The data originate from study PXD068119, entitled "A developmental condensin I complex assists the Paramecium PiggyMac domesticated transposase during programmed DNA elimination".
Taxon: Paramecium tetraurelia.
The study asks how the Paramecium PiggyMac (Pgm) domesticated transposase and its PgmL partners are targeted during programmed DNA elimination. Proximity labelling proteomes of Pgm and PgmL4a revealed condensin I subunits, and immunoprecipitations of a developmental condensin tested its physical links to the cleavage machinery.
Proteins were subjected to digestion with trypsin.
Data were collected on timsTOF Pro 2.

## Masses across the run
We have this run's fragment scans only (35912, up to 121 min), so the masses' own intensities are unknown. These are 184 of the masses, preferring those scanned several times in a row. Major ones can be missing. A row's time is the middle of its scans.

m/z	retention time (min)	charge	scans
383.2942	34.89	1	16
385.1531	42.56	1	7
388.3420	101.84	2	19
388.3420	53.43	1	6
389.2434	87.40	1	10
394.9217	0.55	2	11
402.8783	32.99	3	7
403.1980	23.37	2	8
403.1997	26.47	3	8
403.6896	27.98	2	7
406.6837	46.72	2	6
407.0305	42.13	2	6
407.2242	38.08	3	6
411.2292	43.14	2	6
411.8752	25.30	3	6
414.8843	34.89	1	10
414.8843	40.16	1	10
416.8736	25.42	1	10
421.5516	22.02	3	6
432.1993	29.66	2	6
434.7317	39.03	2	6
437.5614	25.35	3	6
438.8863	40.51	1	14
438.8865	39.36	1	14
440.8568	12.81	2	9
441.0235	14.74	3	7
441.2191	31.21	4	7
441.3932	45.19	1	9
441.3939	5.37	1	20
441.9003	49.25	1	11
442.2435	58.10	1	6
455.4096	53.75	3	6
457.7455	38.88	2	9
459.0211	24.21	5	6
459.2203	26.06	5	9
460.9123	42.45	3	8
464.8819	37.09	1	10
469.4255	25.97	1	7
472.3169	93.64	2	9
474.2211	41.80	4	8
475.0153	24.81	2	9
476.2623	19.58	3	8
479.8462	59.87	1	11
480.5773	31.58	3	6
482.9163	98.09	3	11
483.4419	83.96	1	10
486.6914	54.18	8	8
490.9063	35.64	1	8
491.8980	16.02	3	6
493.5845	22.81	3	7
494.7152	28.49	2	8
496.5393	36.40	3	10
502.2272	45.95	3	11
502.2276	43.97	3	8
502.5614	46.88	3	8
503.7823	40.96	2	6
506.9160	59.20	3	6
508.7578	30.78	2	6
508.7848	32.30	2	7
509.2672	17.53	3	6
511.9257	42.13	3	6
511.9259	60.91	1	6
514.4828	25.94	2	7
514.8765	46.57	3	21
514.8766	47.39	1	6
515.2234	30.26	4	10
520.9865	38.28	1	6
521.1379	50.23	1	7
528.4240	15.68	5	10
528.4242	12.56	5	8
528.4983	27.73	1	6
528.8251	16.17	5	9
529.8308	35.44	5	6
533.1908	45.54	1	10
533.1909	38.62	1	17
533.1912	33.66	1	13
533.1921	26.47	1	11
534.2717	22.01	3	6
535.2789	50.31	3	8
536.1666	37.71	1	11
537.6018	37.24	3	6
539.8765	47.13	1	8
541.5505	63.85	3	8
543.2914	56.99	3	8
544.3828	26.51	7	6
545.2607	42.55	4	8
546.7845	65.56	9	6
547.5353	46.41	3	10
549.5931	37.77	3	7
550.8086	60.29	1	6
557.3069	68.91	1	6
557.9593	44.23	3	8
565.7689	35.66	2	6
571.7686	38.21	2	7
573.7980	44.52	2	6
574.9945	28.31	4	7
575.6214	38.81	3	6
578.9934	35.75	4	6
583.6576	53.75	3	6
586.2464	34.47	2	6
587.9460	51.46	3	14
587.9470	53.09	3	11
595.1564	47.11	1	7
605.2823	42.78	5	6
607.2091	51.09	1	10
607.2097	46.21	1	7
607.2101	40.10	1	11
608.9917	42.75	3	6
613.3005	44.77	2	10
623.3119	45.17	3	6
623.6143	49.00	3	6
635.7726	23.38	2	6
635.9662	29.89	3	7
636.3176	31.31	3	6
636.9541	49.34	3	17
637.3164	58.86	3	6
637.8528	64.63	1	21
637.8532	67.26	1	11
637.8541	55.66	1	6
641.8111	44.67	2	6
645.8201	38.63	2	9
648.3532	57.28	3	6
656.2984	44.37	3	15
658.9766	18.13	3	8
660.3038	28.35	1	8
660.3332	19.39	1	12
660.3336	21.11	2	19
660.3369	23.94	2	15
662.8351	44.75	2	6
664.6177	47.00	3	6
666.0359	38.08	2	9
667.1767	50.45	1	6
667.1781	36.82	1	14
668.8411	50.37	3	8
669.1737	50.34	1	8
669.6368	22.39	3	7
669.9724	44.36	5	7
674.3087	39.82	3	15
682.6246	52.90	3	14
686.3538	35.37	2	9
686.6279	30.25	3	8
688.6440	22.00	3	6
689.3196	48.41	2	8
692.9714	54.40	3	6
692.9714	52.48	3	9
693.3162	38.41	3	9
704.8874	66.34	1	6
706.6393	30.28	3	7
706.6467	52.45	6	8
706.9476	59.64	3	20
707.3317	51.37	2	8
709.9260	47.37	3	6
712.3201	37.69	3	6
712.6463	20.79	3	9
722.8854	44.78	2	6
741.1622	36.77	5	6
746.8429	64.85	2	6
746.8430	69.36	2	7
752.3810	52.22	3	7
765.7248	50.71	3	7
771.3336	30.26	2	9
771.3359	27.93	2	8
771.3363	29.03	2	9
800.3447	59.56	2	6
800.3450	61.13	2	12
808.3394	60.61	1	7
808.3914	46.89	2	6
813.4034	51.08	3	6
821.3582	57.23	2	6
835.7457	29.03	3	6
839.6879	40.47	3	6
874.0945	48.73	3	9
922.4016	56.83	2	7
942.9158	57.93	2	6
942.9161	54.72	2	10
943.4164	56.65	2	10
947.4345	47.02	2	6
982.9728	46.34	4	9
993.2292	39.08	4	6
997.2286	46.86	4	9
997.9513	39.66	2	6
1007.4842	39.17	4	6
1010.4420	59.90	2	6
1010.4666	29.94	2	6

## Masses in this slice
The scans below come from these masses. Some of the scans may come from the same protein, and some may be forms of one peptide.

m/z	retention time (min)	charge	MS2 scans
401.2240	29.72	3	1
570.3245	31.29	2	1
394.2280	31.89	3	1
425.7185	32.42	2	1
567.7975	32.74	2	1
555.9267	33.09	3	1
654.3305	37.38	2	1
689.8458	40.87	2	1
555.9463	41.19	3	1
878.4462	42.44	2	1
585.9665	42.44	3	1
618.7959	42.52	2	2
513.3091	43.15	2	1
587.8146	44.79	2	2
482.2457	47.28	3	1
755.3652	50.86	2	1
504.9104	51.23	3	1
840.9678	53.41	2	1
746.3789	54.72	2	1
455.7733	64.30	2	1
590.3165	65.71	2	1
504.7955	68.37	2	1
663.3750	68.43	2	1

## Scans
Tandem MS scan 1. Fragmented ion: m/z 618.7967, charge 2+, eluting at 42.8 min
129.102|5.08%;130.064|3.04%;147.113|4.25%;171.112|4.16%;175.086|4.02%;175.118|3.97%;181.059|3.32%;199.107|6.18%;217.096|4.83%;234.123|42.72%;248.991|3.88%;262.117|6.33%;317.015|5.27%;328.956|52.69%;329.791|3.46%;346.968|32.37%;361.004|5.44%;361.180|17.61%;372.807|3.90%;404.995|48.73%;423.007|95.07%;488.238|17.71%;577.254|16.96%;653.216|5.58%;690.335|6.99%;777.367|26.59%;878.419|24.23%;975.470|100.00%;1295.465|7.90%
Fragment annotation: [(175.12, "y1 +R"), (361.18, "y3 +GE"), (577.25, "y5 +TN(deam)"), (690.34, "y6 +L"), (777.37, "y7 +S"), (878.42, "y8 +T"), (975.47, "y9 +P"), (488.24, "y9++"), (262.12, "b2 +NF"), (234.12, "a2"), (171.11, "int PT-CO"), (199.11, "int PT")]
Possible sequences:
  NFPTSLTN(deam)GER: near certain

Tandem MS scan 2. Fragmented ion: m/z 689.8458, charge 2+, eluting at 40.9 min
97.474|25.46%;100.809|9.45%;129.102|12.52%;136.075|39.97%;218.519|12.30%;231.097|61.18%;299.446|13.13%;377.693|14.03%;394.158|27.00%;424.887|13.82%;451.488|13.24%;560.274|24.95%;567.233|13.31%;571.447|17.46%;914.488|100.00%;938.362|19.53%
Fragment annotation: [(914.49, "y8"), (231.10, "b2 +TE"), (394.16, "b3 +Y"), (129.10, "y1-H2O"), (136.08, "Imm-Y")]
Possible sequences:
  TEYAPSDQNLLK: very likely

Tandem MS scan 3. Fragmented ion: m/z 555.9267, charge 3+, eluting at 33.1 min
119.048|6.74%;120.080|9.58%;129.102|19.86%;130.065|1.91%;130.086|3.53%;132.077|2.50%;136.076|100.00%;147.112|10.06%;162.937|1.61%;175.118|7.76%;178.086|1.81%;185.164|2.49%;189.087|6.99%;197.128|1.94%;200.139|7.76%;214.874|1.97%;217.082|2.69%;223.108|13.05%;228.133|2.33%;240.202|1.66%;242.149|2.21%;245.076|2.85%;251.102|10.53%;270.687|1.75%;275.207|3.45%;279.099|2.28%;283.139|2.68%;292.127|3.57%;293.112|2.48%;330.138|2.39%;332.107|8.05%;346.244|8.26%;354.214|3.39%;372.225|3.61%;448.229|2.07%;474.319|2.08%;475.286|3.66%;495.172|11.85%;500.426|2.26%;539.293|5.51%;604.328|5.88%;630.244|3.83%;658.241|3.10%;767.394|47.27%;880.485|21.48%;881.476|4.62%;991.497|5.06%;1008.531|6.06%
Fragment annotation: [(147.11, "y1 +K"), (275.21, "y2 +K"), (346.24, "y3 +A"), (475.29, "y4 +E"), (604.33, "y5 +E"), (767.39, "y6 +Y"), (1008.53, "y8 +QI"), (251.10, "b2 +YS"), (495.17, "b4 +ED"), (129.10, "y1-H2O"), (130.09, "y1-NH3"), (991.50, "y8-NH3"), (223.11, "a2"), (189.09, "int SE-CO"), (200.14, "int AK"), (217.08, "int SE"), (242.15, "int QI"), (245.08, "int ED"), (279.10, "int DY"), (292.13, "int YQ"), (293.11, "int YE"), (332.11, "int SED"), (136.08, "Imm-Y")]
Possible sequences:
  YSEDYQIYEEAKK: near certain

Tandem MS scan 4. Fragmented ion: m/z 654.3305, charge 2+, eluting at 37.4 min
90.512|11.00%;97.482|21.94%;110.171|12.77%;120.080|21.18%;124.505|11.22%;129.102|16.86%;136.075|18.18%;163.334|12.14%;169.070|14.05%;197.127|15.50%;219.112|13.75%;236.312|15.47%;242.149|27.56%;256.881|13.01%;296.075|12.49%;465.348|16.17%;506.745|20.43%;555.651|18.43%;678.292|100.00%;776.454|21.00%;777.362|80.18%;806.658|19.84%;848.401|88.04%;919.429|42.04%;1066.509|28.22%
Fragment annotation: [(678.29, "y6"), (777.36, "y7 +V"), (848.40, "y8 +A"), (919.43, "y9 +A"), (1066.51, "y10 +F"), (242.15, "b3 +AAV"), (219.11, "int FA"), (120.08, "Imm-F")]
Possible sequences:
  AAVFAAVGTC(cam)GQR: very likely

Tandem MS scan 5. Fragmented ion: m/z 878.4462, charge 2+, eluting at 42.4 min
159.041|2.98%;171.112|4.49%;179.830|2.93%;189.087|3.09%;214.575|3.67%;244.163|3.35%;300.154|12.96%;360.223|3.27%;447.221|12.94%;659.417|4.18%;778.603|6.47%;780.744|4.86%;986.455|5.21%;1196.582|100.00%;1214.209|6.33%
Fragment annotation: [(1196.58, "y10"), (171.11, "b2 +VA"), (300.15, "b3 +E"), (447.22, "b4 +F")]
Possible sequences:
  VAEFIPLAQQSC(cam)QHK: very likely

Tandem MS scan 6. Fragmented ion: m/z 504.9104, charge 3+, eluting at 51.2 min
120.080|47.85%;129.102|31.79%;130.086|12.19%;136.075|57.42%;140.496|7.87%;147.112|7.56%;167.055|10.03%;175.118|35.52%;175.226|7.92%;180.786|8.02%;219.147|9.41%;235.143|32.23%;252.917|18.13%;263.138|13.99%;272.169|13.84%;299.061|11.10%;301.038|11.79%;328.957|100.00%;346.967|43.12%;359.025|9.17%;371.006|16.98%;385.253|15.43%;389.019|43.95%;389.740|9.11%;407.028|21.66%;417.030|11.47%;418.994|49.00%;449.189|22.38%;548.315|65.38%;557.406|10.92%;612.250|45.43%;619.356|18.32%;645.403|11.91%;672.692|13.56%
Fragment annotation: [(175.12, "y1 +R"), (272.17, "y2 +P"), (385.25, "y3 +I"), (548.32, "y4 +Y"), (619.36, "y5 +A"), (263.14, "b2 +YV"), (235.14, "a2"), (136.08, "Imm-Y")]
Possible sequences:
  YVIENC(cam)DAYIPR: near certain

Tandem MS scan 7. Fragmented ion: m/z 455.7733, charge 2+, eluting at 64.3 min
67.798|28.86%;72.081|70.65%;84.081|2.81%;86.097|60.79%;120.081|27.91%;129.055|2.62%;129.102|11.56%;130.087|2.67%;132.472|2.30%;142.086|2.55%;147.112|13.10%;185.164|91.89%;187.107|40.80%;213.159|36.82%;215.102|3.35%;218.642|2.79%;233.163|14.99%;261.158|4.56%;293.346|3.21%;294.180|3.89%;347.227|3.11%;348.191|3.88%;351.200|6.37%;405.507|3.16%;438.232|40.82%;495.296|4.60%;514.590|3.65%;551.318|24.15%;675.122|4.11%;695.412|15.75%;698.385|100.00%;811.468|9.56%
Fragment annotation: [(147.11, "y1 +K"), (294.18, "y2 +F"), (351.20, "y3 +G"), (438.23, "y4 +S"), (551.32, "y5 +L"), (698.39, "y6 +F"), (811.47, "y7 +L"), (213.16, "b2 +VL"), (129.10, "y1-H2O"), (130.09, "y1-NH3"), (185.16, "a2"), (233.16, "int LF-CO"), (261.16, "int LF"), (348.19, "int FLS"), (72.08, "Imm-V"), (84.08, "Imm-K-NH3"), (86.10, "Imm-L/I"), (120.08, "Imm-F")]
Possible sequences:
  VLFLSGFK: near certain

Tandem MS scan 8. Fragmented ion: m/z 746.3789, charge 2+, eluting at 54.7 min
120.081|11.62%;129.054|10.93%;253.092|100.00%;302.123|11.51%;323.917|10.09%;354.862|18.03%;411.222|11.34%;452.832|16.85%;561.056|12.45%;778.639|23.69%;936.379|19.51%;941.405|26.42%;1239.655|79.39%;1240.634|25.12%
Fragment annotation: [(1239.66, "y10"), (253.09, "b2 +DH"), (120.08, "Imm-F")]
Possible sequences:
  DHPTFEYLQLTK: toss-up

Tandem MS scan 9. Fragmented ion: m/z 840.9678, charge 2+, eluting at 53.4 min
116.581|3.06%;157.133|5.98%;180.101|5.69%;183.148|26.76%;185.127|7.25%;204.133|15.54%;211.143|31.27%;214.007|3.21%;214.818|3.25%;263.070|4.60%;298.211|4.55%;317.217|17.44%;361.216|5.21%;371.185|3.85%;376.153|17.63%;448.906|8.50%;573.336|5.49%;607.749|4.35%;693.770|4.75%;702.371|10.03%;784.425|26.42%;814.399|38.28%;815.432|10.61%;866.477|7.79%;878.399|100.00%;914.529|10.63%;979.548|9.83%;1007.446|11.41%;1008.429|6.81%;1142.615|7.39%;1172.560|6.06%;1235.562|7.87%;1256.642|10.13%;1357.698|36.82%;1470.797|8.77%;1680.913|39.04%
Fragment annotation: [(204.13, "y2 +GK"), (317.22, "y3 +L"), (573.34, "y5 +QQ"), (702.37, "y6 +E"), (914.53, "y8 +VI"), (1142.62, "y10 +NN"), (1256.64, "y11 +N"), (1357.70, "y12 +T"), (1470.80, "y13 +I"), (784.43, "y14++ +P"), (211.14, "b2 +IP"), (866.48, "b8"), (979.55, "b9 +I"), (183.15, "a2"), (1680.91, "precursor")]
Possible sequences:
  IPITNNNVIEQQLGK: near certain

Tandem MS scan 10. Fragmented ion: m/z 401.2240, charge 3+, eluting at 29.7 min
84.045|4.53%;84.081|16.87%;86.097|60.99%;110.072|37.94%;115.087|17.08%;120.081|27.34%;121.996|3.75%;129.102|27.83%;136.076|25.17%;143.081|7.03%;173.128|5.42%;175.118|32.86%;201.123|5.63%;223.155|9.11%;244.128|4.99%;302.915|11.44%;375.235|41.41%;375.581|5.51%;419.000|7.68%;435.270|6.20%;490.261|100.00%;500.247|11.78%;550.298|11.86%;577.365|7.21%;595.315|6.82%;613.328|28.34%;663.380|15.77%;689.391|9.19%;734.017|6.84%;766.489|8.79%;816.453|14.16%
Fragment annotation: [(175.12, "y1 +R"), (375.24, "y3 +SL"), (490.26, "y4 +D"), (816.45, "y7 +NLV"), (143.08, "b2 +AA"), (500.25, "b5 +DKN"), (613.33, "b6 +L"), (595.32, "b6-H2O"), (115.09, "a2"), (173.13, "int SL-CO"), (201.12, "int SL"), (244.13, "int DK"), (84.08, "Imm-K-NH3"), (86.10, "Imm-L/I")]
Possible sequences:
  AADKNLVDSLR: near certain

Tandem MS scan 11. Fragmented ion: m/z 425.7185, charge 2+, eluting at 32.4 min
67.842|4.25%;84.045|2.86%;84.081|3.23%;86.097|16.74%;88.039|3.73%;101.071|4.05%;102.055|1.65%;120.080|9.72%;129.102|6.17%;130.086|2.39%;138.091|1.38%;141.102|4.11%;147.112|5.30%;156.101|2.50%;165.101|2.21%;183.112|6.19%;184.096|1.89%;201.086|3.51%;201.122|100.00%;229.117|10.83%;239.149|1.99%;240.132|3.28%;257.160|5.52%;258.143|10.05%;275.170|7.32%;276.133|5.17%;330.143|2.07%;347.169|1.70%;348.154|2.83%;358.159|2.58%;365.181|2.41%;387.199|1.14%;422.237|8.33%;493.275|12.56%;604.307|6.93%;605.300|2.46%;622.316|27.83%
Fragment annotation: [(147.11, "y1 +K"), (275.17, "y2 +Q"), (422.24, "y3 +F"), (493.28, "y4 +A"), (622.32, "y5 +E"), (229.12, "b2 +DL"), (358.16, "b3 +E"), (129.10, "y1-H2O"), (130.09, "y1-NH3"), (257.16, "y2-H2O"), (258.14, "y2-NH3"), (604.31, "y5-H2O"), (88.04, "a1"), (201.12, "a2"), (201.09, "int EA"), (276.13, "int FQ"), (330.14, "int EAF-H2O"), (347.17, "int AFQ"), (348.15, "int EAF"), (84.05, "Imm-E-H2O"), (84.08, "Imm-K-NH3"), (86.10, "Imm-L/I"), (101.07, "Imm-Q"), (102.06, "Imm-E"), (120.08, "Imm-F")]
Possible sequences:
  DLEAFQK: very likely

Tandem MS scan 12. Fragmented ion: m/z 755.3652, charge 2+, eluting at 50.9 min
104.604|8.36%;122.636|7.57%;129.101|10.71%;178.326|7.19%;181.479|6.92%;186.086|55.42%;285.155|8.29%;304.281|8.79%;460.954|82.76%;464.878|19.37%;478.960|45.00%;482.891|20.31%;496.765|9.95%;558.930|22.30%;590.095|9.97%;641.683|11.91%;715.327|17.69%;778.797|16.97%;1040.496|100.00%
Fragment annotation: [(715.33, "y5"), (1040.50, "y8 +PLD"), (186.09, "b2 +GQ"), (285.16, "b3 +V"), (129.10, "y1-H2O")]
Possible sequences:
  GQVGQPLDYEEFK: very likely

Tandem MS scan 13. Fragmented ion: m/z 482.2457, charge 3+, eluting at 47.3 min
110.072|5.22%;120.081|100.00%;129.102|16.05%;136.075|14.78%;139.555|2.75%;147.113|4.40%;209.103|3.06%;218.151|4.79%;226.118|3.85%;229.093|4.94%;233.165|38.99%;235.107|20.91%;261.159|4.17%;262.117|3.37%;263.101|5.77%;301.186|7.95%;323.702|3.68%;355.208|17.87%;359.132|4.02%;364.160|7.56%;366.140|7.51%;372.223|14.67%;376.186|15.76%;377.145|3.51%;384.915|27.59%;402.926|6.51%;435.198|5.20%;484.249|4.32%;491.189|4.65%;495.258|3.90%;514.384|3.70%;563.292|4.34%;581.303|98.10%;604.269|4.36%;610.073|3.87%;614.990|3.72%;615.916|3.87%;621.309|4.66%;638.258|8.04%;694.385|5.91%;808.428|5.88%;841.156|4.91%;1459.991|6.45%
Fragment annotation: [(147.11, "y1 +K"), (218.15, "y2 +A"), (355.21, "y3 +H"), (484.25, "y4 +E"), (581.30, "y5 +P"), (694.39, "y6 +L"), (808.43, "y7 +N"), (261.16, "b2 +FI"), (376.19, "b3 +D"), (129.10, "y1-H2O"), (563.29, "y5-H2O"), (233.17, "a2"), (209.10, "int HA"), (229.09, "int NN"), (235.11, "int DF-CO"), (262.12, "int FN"), (263.10, "int DF"), (364.16, "int PEH"), (377.15, "int DFN"), (435.20, "int PEHA"), (491.19, "int DFNN"), (110.07, "Imm-H"), (120.08, "Imm-F")]
Possible sequences:
  FIDFNNLPEHAK: near certain

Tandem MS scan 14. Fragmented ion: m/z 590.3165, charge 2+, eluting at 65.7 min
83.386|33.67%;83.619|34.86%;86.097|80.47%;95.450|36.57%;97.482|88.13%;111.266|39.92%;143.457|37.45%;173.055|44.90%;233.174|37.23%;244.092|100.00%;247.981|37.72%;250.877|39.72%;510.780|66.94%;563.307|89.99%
Fragment annotation: [(563.31, "y5"), (173.06, "b2 +DG"), (244.09, "b3 +A"), (86.10, "Imm-L/I")]
Possible sequences:
  DGALFLSSELK: very likely

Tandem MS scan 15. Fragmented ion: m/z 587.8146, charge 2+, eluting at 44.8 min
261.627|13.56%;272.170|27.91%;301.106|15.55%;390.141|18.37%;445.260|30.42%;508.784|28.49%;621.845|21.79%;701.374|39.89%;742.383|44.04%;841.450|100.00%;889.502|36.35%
Fragment annotation: [(272.17, "y2 +PR"), (742.38, "y6"), (841.45, "y7 +V")]
Possible sequences:
  YGLVDNQLPR: very likely

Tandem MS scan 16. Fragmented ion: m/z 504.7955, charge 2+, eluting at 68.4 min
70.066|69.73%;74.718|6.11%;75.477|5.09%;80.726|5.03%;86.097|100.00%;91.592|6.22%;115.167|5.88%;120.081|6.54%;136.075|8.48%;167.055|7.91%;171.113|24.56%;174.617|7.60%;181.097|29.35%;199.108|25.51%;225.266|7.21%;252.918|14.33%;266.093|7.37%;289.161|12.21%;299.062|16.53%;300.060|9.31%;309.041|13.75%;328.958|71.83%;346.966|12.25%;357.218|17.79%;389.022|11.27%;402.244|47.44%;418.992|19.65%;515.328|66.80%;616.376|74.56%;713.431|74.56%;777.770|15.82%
Fragment annotation: [(289.16, "y2 +NR"), (402.24, "y3 +I"), (515.33, "y4 +I"), (616.38, "y5 +T"), (713.43, "y6 +P"), (357.22, "y6++"), (171.11, "int PT-CO"), (181.10, "int PT-H2O"), (199.11, "int PT"), (70.07, "Imm-P"), (86.10, "Imm-L/I")]
Possible sequences:
  (pyro)-QALPTIINR: near certain

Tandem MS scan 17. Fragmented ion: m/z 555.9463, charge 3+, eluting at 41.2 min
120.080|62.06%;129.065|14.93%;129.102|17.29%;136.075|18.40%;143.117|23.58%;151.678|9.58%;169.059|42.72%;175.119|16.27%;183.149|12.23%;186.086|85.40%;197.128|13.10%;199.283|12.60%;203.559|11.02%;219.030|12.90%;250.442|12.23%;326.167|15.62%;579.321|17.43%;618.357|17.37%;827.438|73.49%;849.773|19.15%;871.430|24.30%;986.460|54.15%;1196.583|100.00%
Against scan 12, the neutral mass is about 156.10 Da heavier. The peaks in common include scan 12's b2. Shifted by that mass: scan 12's y5 to 871.43 (y6 here), y8 to 1196.58 (y9 here).
Fragment annotation: [(175.12, "y1 +R"), (579.32, "y4 +EFK"), (871.43, "y6 +YE"), (986.46, "y7 +D"), (1196.58, "y9 +PL"), (186.09, "b2 +GQ"), (169.06, "b2-NH3"), (326.17, "int PLD"), (120.08, "Imm-F"), (136.08, "Imm-Y")]
Possible sequences:
  GQVGQPLDYEEFKR: very likely

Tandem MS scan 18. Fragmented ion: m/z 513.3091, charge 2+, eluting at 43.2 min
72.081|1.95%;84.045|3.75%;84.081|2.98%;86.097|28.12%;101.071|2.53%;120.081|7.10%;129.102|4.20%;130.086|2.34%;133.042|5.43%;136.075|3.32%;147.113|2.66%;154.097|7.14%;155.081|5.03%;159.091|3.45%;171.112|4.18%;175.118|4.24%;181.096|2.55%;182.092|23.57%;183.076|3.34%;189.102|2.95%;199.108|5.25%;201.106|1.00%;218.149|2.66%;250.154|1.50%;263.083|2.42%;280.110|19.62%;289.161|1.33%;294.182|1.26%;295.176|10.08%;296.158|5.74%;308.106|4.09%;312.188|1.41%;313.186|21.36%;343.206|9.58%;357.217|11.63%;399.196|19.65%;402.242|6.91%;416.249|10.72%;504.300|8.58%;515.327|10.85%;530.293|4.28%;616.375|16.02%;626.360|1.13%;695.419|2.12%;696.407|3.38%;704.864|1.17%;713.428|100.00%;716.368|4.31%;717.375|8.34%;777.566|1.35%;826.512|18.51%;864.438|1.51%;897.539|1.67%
Against scan 16, this peptide measures about 17.03 Da heavier. Shared peaks include scan 16's y2, y3, y4, y5, y6 and y6++.
Fragment annotation: [(175.12, "y1 +R"), (289.16, "y2 +N"), (402.24, "y3 +I"), (515.33, "y4 +I"), (616.38, "y5 +T"), (713.43, "y6 +P"), (357.22, "y6++"), (826.51, "y7 +L"), (313.19, "b3 +QAL"), (695.42, "y6-H2O"), (696.41, "y6-NH3"), (182.09, "b2-H2O"), (183.08, "b2-NH3"), (295.18, "b3-H2O"), (296.16, "b3-NH3"), (101.07, "a1"), (504.30, "precursor-H2O++"), (171.11, "int PT-CO"), (181.10, "int PT-H2O"), (199.11, "int PT"), (294.18, "int LPT-H2O"), (312.19, "int LPT"), (84.05, "Imm-Q-NH3"), (86.10, "Imm-L/I")]
Possible sequences:
  QALPTIINR: near certain

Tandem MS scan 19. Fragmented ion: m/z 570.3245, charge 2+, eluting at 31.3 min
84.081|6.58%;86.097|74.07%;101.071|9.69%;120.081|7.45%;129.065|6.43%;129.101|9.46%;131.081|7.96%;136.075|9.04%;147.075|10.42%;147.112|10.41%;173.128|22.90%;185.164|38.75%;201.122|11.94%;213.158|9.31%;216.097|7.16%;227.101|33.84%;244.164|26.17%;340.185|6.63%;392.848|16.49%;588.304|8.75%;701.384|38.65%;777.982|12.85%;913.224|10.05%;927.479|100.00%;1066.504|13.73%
Fragment annotation: [(147.11, "y1 +K"), (588.30, "y6"), (701.38, "y7 +I"), (927.48, "y9 +PE"), (213.16, "b2 +VI"), (129.10, "y1-H2O"), (185.16, "a2"), (227.10, "int PE"), (340.19, "int IPE"), (84.08, "Imm-K-NH3"), (86.10, "Imm-L/I"), (101.07, "Imm-Q")]
Possible sequences:
  VIPEIQAQGGK: very likely

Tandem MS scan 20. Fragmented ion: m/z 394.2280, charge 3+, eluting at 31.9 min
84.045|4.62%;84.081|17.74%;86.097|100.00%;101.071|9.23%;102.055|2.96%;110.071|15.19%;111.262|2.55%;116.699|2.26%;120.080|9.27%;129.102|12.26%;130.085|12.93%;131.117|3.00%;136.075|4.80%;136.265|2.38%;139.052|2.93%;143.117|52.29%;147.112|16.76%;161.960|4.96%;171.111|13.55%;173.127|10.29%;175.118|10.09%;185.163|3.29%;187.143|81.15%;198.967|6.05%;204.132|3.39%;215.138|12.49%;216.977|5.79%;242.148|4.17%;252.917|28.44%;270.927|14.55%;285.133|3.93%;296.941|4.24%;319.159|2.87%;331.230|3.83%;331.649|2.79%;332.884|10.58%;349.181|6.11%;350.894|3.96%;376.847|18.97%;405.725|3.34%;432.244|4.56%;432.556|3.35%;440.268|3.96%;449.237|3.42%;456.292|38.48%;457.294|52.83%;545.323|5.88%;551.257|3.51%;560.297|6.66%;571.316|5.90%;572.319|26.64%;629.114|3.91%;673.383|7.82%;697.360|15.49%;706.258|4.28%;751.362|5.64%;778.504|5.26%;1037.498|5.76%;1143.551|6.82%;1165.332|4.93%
Fragment annotation: [(147.11, "y1 +K"), (331.23, "y3 +AL"), (560.30, "y5 +ND"), (697.36, "y6 +H"), (349.18, "y6++"), (405.73, "y7++ +I"), (449.24, "y8++ +S"), (171.11, "b2 +AV"), (129.10, "y1-H2O"), (130.09, "y1-NH3"), (143.12, "a2"), (84.08, "Imm-K-NH3"), (86.10, "Imm-L/I"), (110.07, "Imm-H")]
Possible sequences:
  AVLSIHNDALK: near certain

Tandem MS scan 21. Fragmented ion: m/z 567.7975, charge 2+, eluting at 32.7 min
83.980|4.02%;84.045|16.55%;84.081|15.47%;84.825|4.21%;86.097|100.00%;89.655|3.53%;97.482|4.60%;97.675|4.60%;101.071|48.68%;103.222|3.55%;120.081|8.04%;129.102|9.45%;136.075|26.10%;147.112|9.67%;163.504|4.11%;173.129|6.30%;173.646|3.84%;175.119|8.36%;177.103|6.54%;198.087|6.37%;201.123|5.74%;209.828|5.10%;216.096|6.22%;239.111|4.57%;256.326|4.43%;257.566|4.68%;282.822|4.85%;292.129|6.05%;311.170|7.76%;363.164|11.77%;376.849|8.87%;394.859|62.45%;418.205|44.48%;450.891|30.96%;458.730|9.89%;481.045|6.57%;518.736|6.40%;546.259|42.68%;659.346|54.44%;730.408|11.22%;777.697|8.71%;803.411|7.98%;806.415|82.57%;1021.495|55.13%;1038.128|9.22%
Fragment annotation: [(175.12, "y1 +R"), (418.21, "y4 +GGE"), (546.26, "y5 +Q"), (659.35, "y6 +L"), (806.42, "y7 +F"), (1021.50, "y9 +SQ"), (201.12, "b2 +IS"), (458.73, "y8-H2O++"), (311.17, "b3-H2O"), (173.13, "a2"), (198.09, "int SQ-H2O"), (216.10, "int SQ"), (363.16, "int SQF"), (84.05, "Imm-E-H2O"), (86.10, "Imm-L/I"), (101.07, "Imm-Q"), (120.08, "Imm-F")]
Possible sequences:
  ISQFLQGGER: very likely

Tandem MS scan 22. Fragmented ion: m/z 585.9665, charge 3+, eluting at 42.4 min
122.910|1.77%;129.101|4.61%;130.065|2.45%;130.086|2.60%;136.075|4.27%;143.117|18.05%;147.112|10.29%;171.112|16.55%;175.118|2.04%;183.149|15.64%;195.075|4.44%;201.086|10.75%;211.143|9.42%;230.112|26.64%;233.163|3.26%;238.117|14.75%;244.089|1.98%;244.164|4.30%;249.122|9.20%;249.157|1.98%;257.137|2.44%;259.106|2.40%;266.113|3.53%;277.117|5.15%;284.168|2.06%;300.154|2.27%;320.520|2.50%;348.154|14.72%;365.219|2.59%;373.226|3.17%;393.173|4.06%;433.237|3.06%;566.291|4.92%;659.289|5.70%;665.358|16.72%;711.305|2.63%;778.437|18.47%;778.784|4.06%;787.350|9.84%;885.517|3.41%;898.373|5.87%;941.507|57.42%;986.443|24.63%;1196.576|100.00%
The same neutral mass as scan 5, at another charge and at about the same time. Recurring here: that scan's b2, b3 and y10.
Fragment annotation: [(147.11, "y1 +K"), (284.17, "y2 +H"), (659.29, "y5 +SC(cam)Q"), (787.35, "y6 +Q"), (986.44, "y8 +AQ"), (1196.58, "y10 +PL"), (171.11, "b2 +VA"), (300.15, "b3 +E"), (129.10, "y1-H2O"), (130.09, "y1-NH3"), (898.37, "y7-NH3"), (143.12, "a2"), (183.15, "int IP-CO"), (201.09, "int AE"), (211.14, "int IP"), (249.12, "int EF-CO"), (259.11, "int EF-H2O"), (277.12, "int EF"), (348.15, "int AEF")]
Possible sequences:
  VAEFIPLAQQSC(cam)QHK: near certain

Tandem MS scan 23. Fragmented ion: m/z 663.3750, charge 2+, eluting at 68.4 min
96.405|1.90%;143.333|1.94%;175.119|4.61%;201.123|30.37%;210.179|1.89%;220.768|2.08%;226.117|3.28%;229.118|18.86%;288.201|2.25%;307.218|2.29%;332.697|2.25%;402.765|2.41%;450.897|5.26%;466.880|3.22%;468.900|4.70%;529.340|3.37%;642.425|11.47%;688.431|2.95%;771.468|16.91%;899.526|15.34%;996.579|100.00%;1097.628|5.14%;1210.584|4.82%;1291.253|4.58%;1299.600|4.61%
Fragment annotation: [(175.12, "y1 +R"), (288.20, "y2 +L"), (529.34, "y4 +QI"), (642.43, "y5 +L"), (771.47, "y6 +E"), (899.53, "y7 +Q"), (996.58, "y8 +P"), (1097.63, "y9 +T"), (229.12, "b2 +DI"), (201.12, "a2"), (226.12, "int PQ")]
Possible sequences:
  DITPQELQILR: near certain

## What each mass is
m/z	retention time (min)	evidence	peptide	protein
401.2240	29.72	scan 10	AADKNLVDSLR	a variant or close relative of Rpl7-2
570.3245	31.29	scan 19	VIPEIQAQGGK	aldehyde dehydrogenase (NAD(+)) (A0DG09)
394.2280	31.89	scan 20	AVLSIHNDALK	asparagine synthase (glutamine-hydrolyzing) (Q6BFY9)
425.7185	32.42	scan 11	DLEAFQK	SP-RING-type domain-containing protein (A0EIK4)
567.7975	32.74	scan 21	ISQFLQGGER	Uncharacterized protein (A0BUA9)
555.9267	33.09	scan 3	YSEDYQIYEEAKK	Uncharacterized protein (A0CJR8)
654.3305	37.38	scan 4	AAVFAAVGTC(cam)GQR	aldehyde dehydrogenase (NAD(+)) (A0DG09)
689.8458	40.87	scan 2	TEYAPSDQNLLK	Replication protein A subunit (A0CYN4)
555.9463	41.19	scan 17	GQVGQPLDYEEFKR	Replication protein A subunit (A0CYN4)
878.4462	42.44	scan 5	VAEFIPLAQQSC(cam)QHK	SP-RING-type domain-containing protein (A0EIK4)
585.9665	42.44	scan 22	VAEFIPLAQQSC(cam)QHK	SP-RING-type domain-containing protein (A0EIK4)
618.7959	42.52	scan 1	NFPTSLTN(deam)GER	DUF6815 domain-containing protein (A0DC22)
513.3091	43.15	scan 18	QALPTIINR	SP-RING-type domain-containing protein (A0EIK4)
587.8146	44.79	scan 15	YGLVDNQLPR	a variant or close relative of RNA polymerase subunit H/Rpb5 C-terminal domain-containing protein (A0BL34)
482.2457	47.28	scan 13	FIDFNNLPEHAK	SP-RING-type domain-containing protein (A0EIK4)
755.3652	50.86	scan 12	GQVGQPLDYEEFK	Replication protein A subunit (A0CYN4)
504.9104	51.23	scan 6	YVIENC(cam)DAYIPR	DUF6815 domain-containing protein (A0DC22)
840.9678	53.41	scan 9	IPITNNNVIEQQLGK	Rpl7-2 (or a close relative)
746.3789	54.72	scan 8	DHPTFEYLQLTK (uncertain)	Uncharacterized protein (A0BUV0), if the peptide is right
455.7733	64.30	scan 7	VLFLSGFK	Uncharacterized protein (A0BUA9)
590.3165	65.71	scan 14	DGALFLSSELK	asparagine synthase (glutamine-hydrolyzing) (Q6BFY9)
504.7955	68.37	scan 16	(pyro)-QALPTIINR	SP-RING-type domain-containing protein (A0EIK4)
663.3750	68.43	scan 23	DITPQELQILR	Uncharacterized protein (A0CJR8)

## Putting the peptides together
- Scans 1 and 6: 2 peptides of DUF6815 domain-containing protein (GSPATT00015466001, A0DC22). These scans cover residues 61-72 and 140-150 of its 362 residues.
- Scans 2, 12 and 17: 3 peptides of Replication protein A subunit (GSPATT00011502001, A0CYN4). These scans cover residues 105-118 and 194-205 of its 632 residues.
- Scans 3 and 23: 2 peptides of Uncharacterized protein (GSPATT00000747001, A0CJR8). These scans cover residues 188-198 and 300-312 of its 341 residues.
- Scans 4 and 19: 2 peptides of aldehyde dehydrogenase (NAD(+)) (GSPATT00002104001, A0DG09). These scans cover residues 304-316 and 371-381 of its 526 residues.
- Scans 5, 11, 13, 16, 18 and 22: 4 peptides of SP-RING-type domain-containing protein (GSPATT00027474001, A0EIK4). These scans cover residues 12-18, 22-30, 283-297 and 489-500 of its 675 residues.
- Scans 7 and 21: 2 peptides of Uncharacterized protein (GSPATT00032358001, A0BUA9). These scans cover residues 53-62 and 226-233 of its 253 residues.
- Scans 9 and 10: 2 peptides of Large ribosomal subunit protein uL30B (Rpl7-2, A0BD73) or of its close relatives.
- Scans 14 and 20: 2 peptides of asparagine synthase (glutamine-hydrolyzing) (GSPATT00000284001, Q6BFY9). These scans cover residues 161-171 and 556-566 of its 588 residues.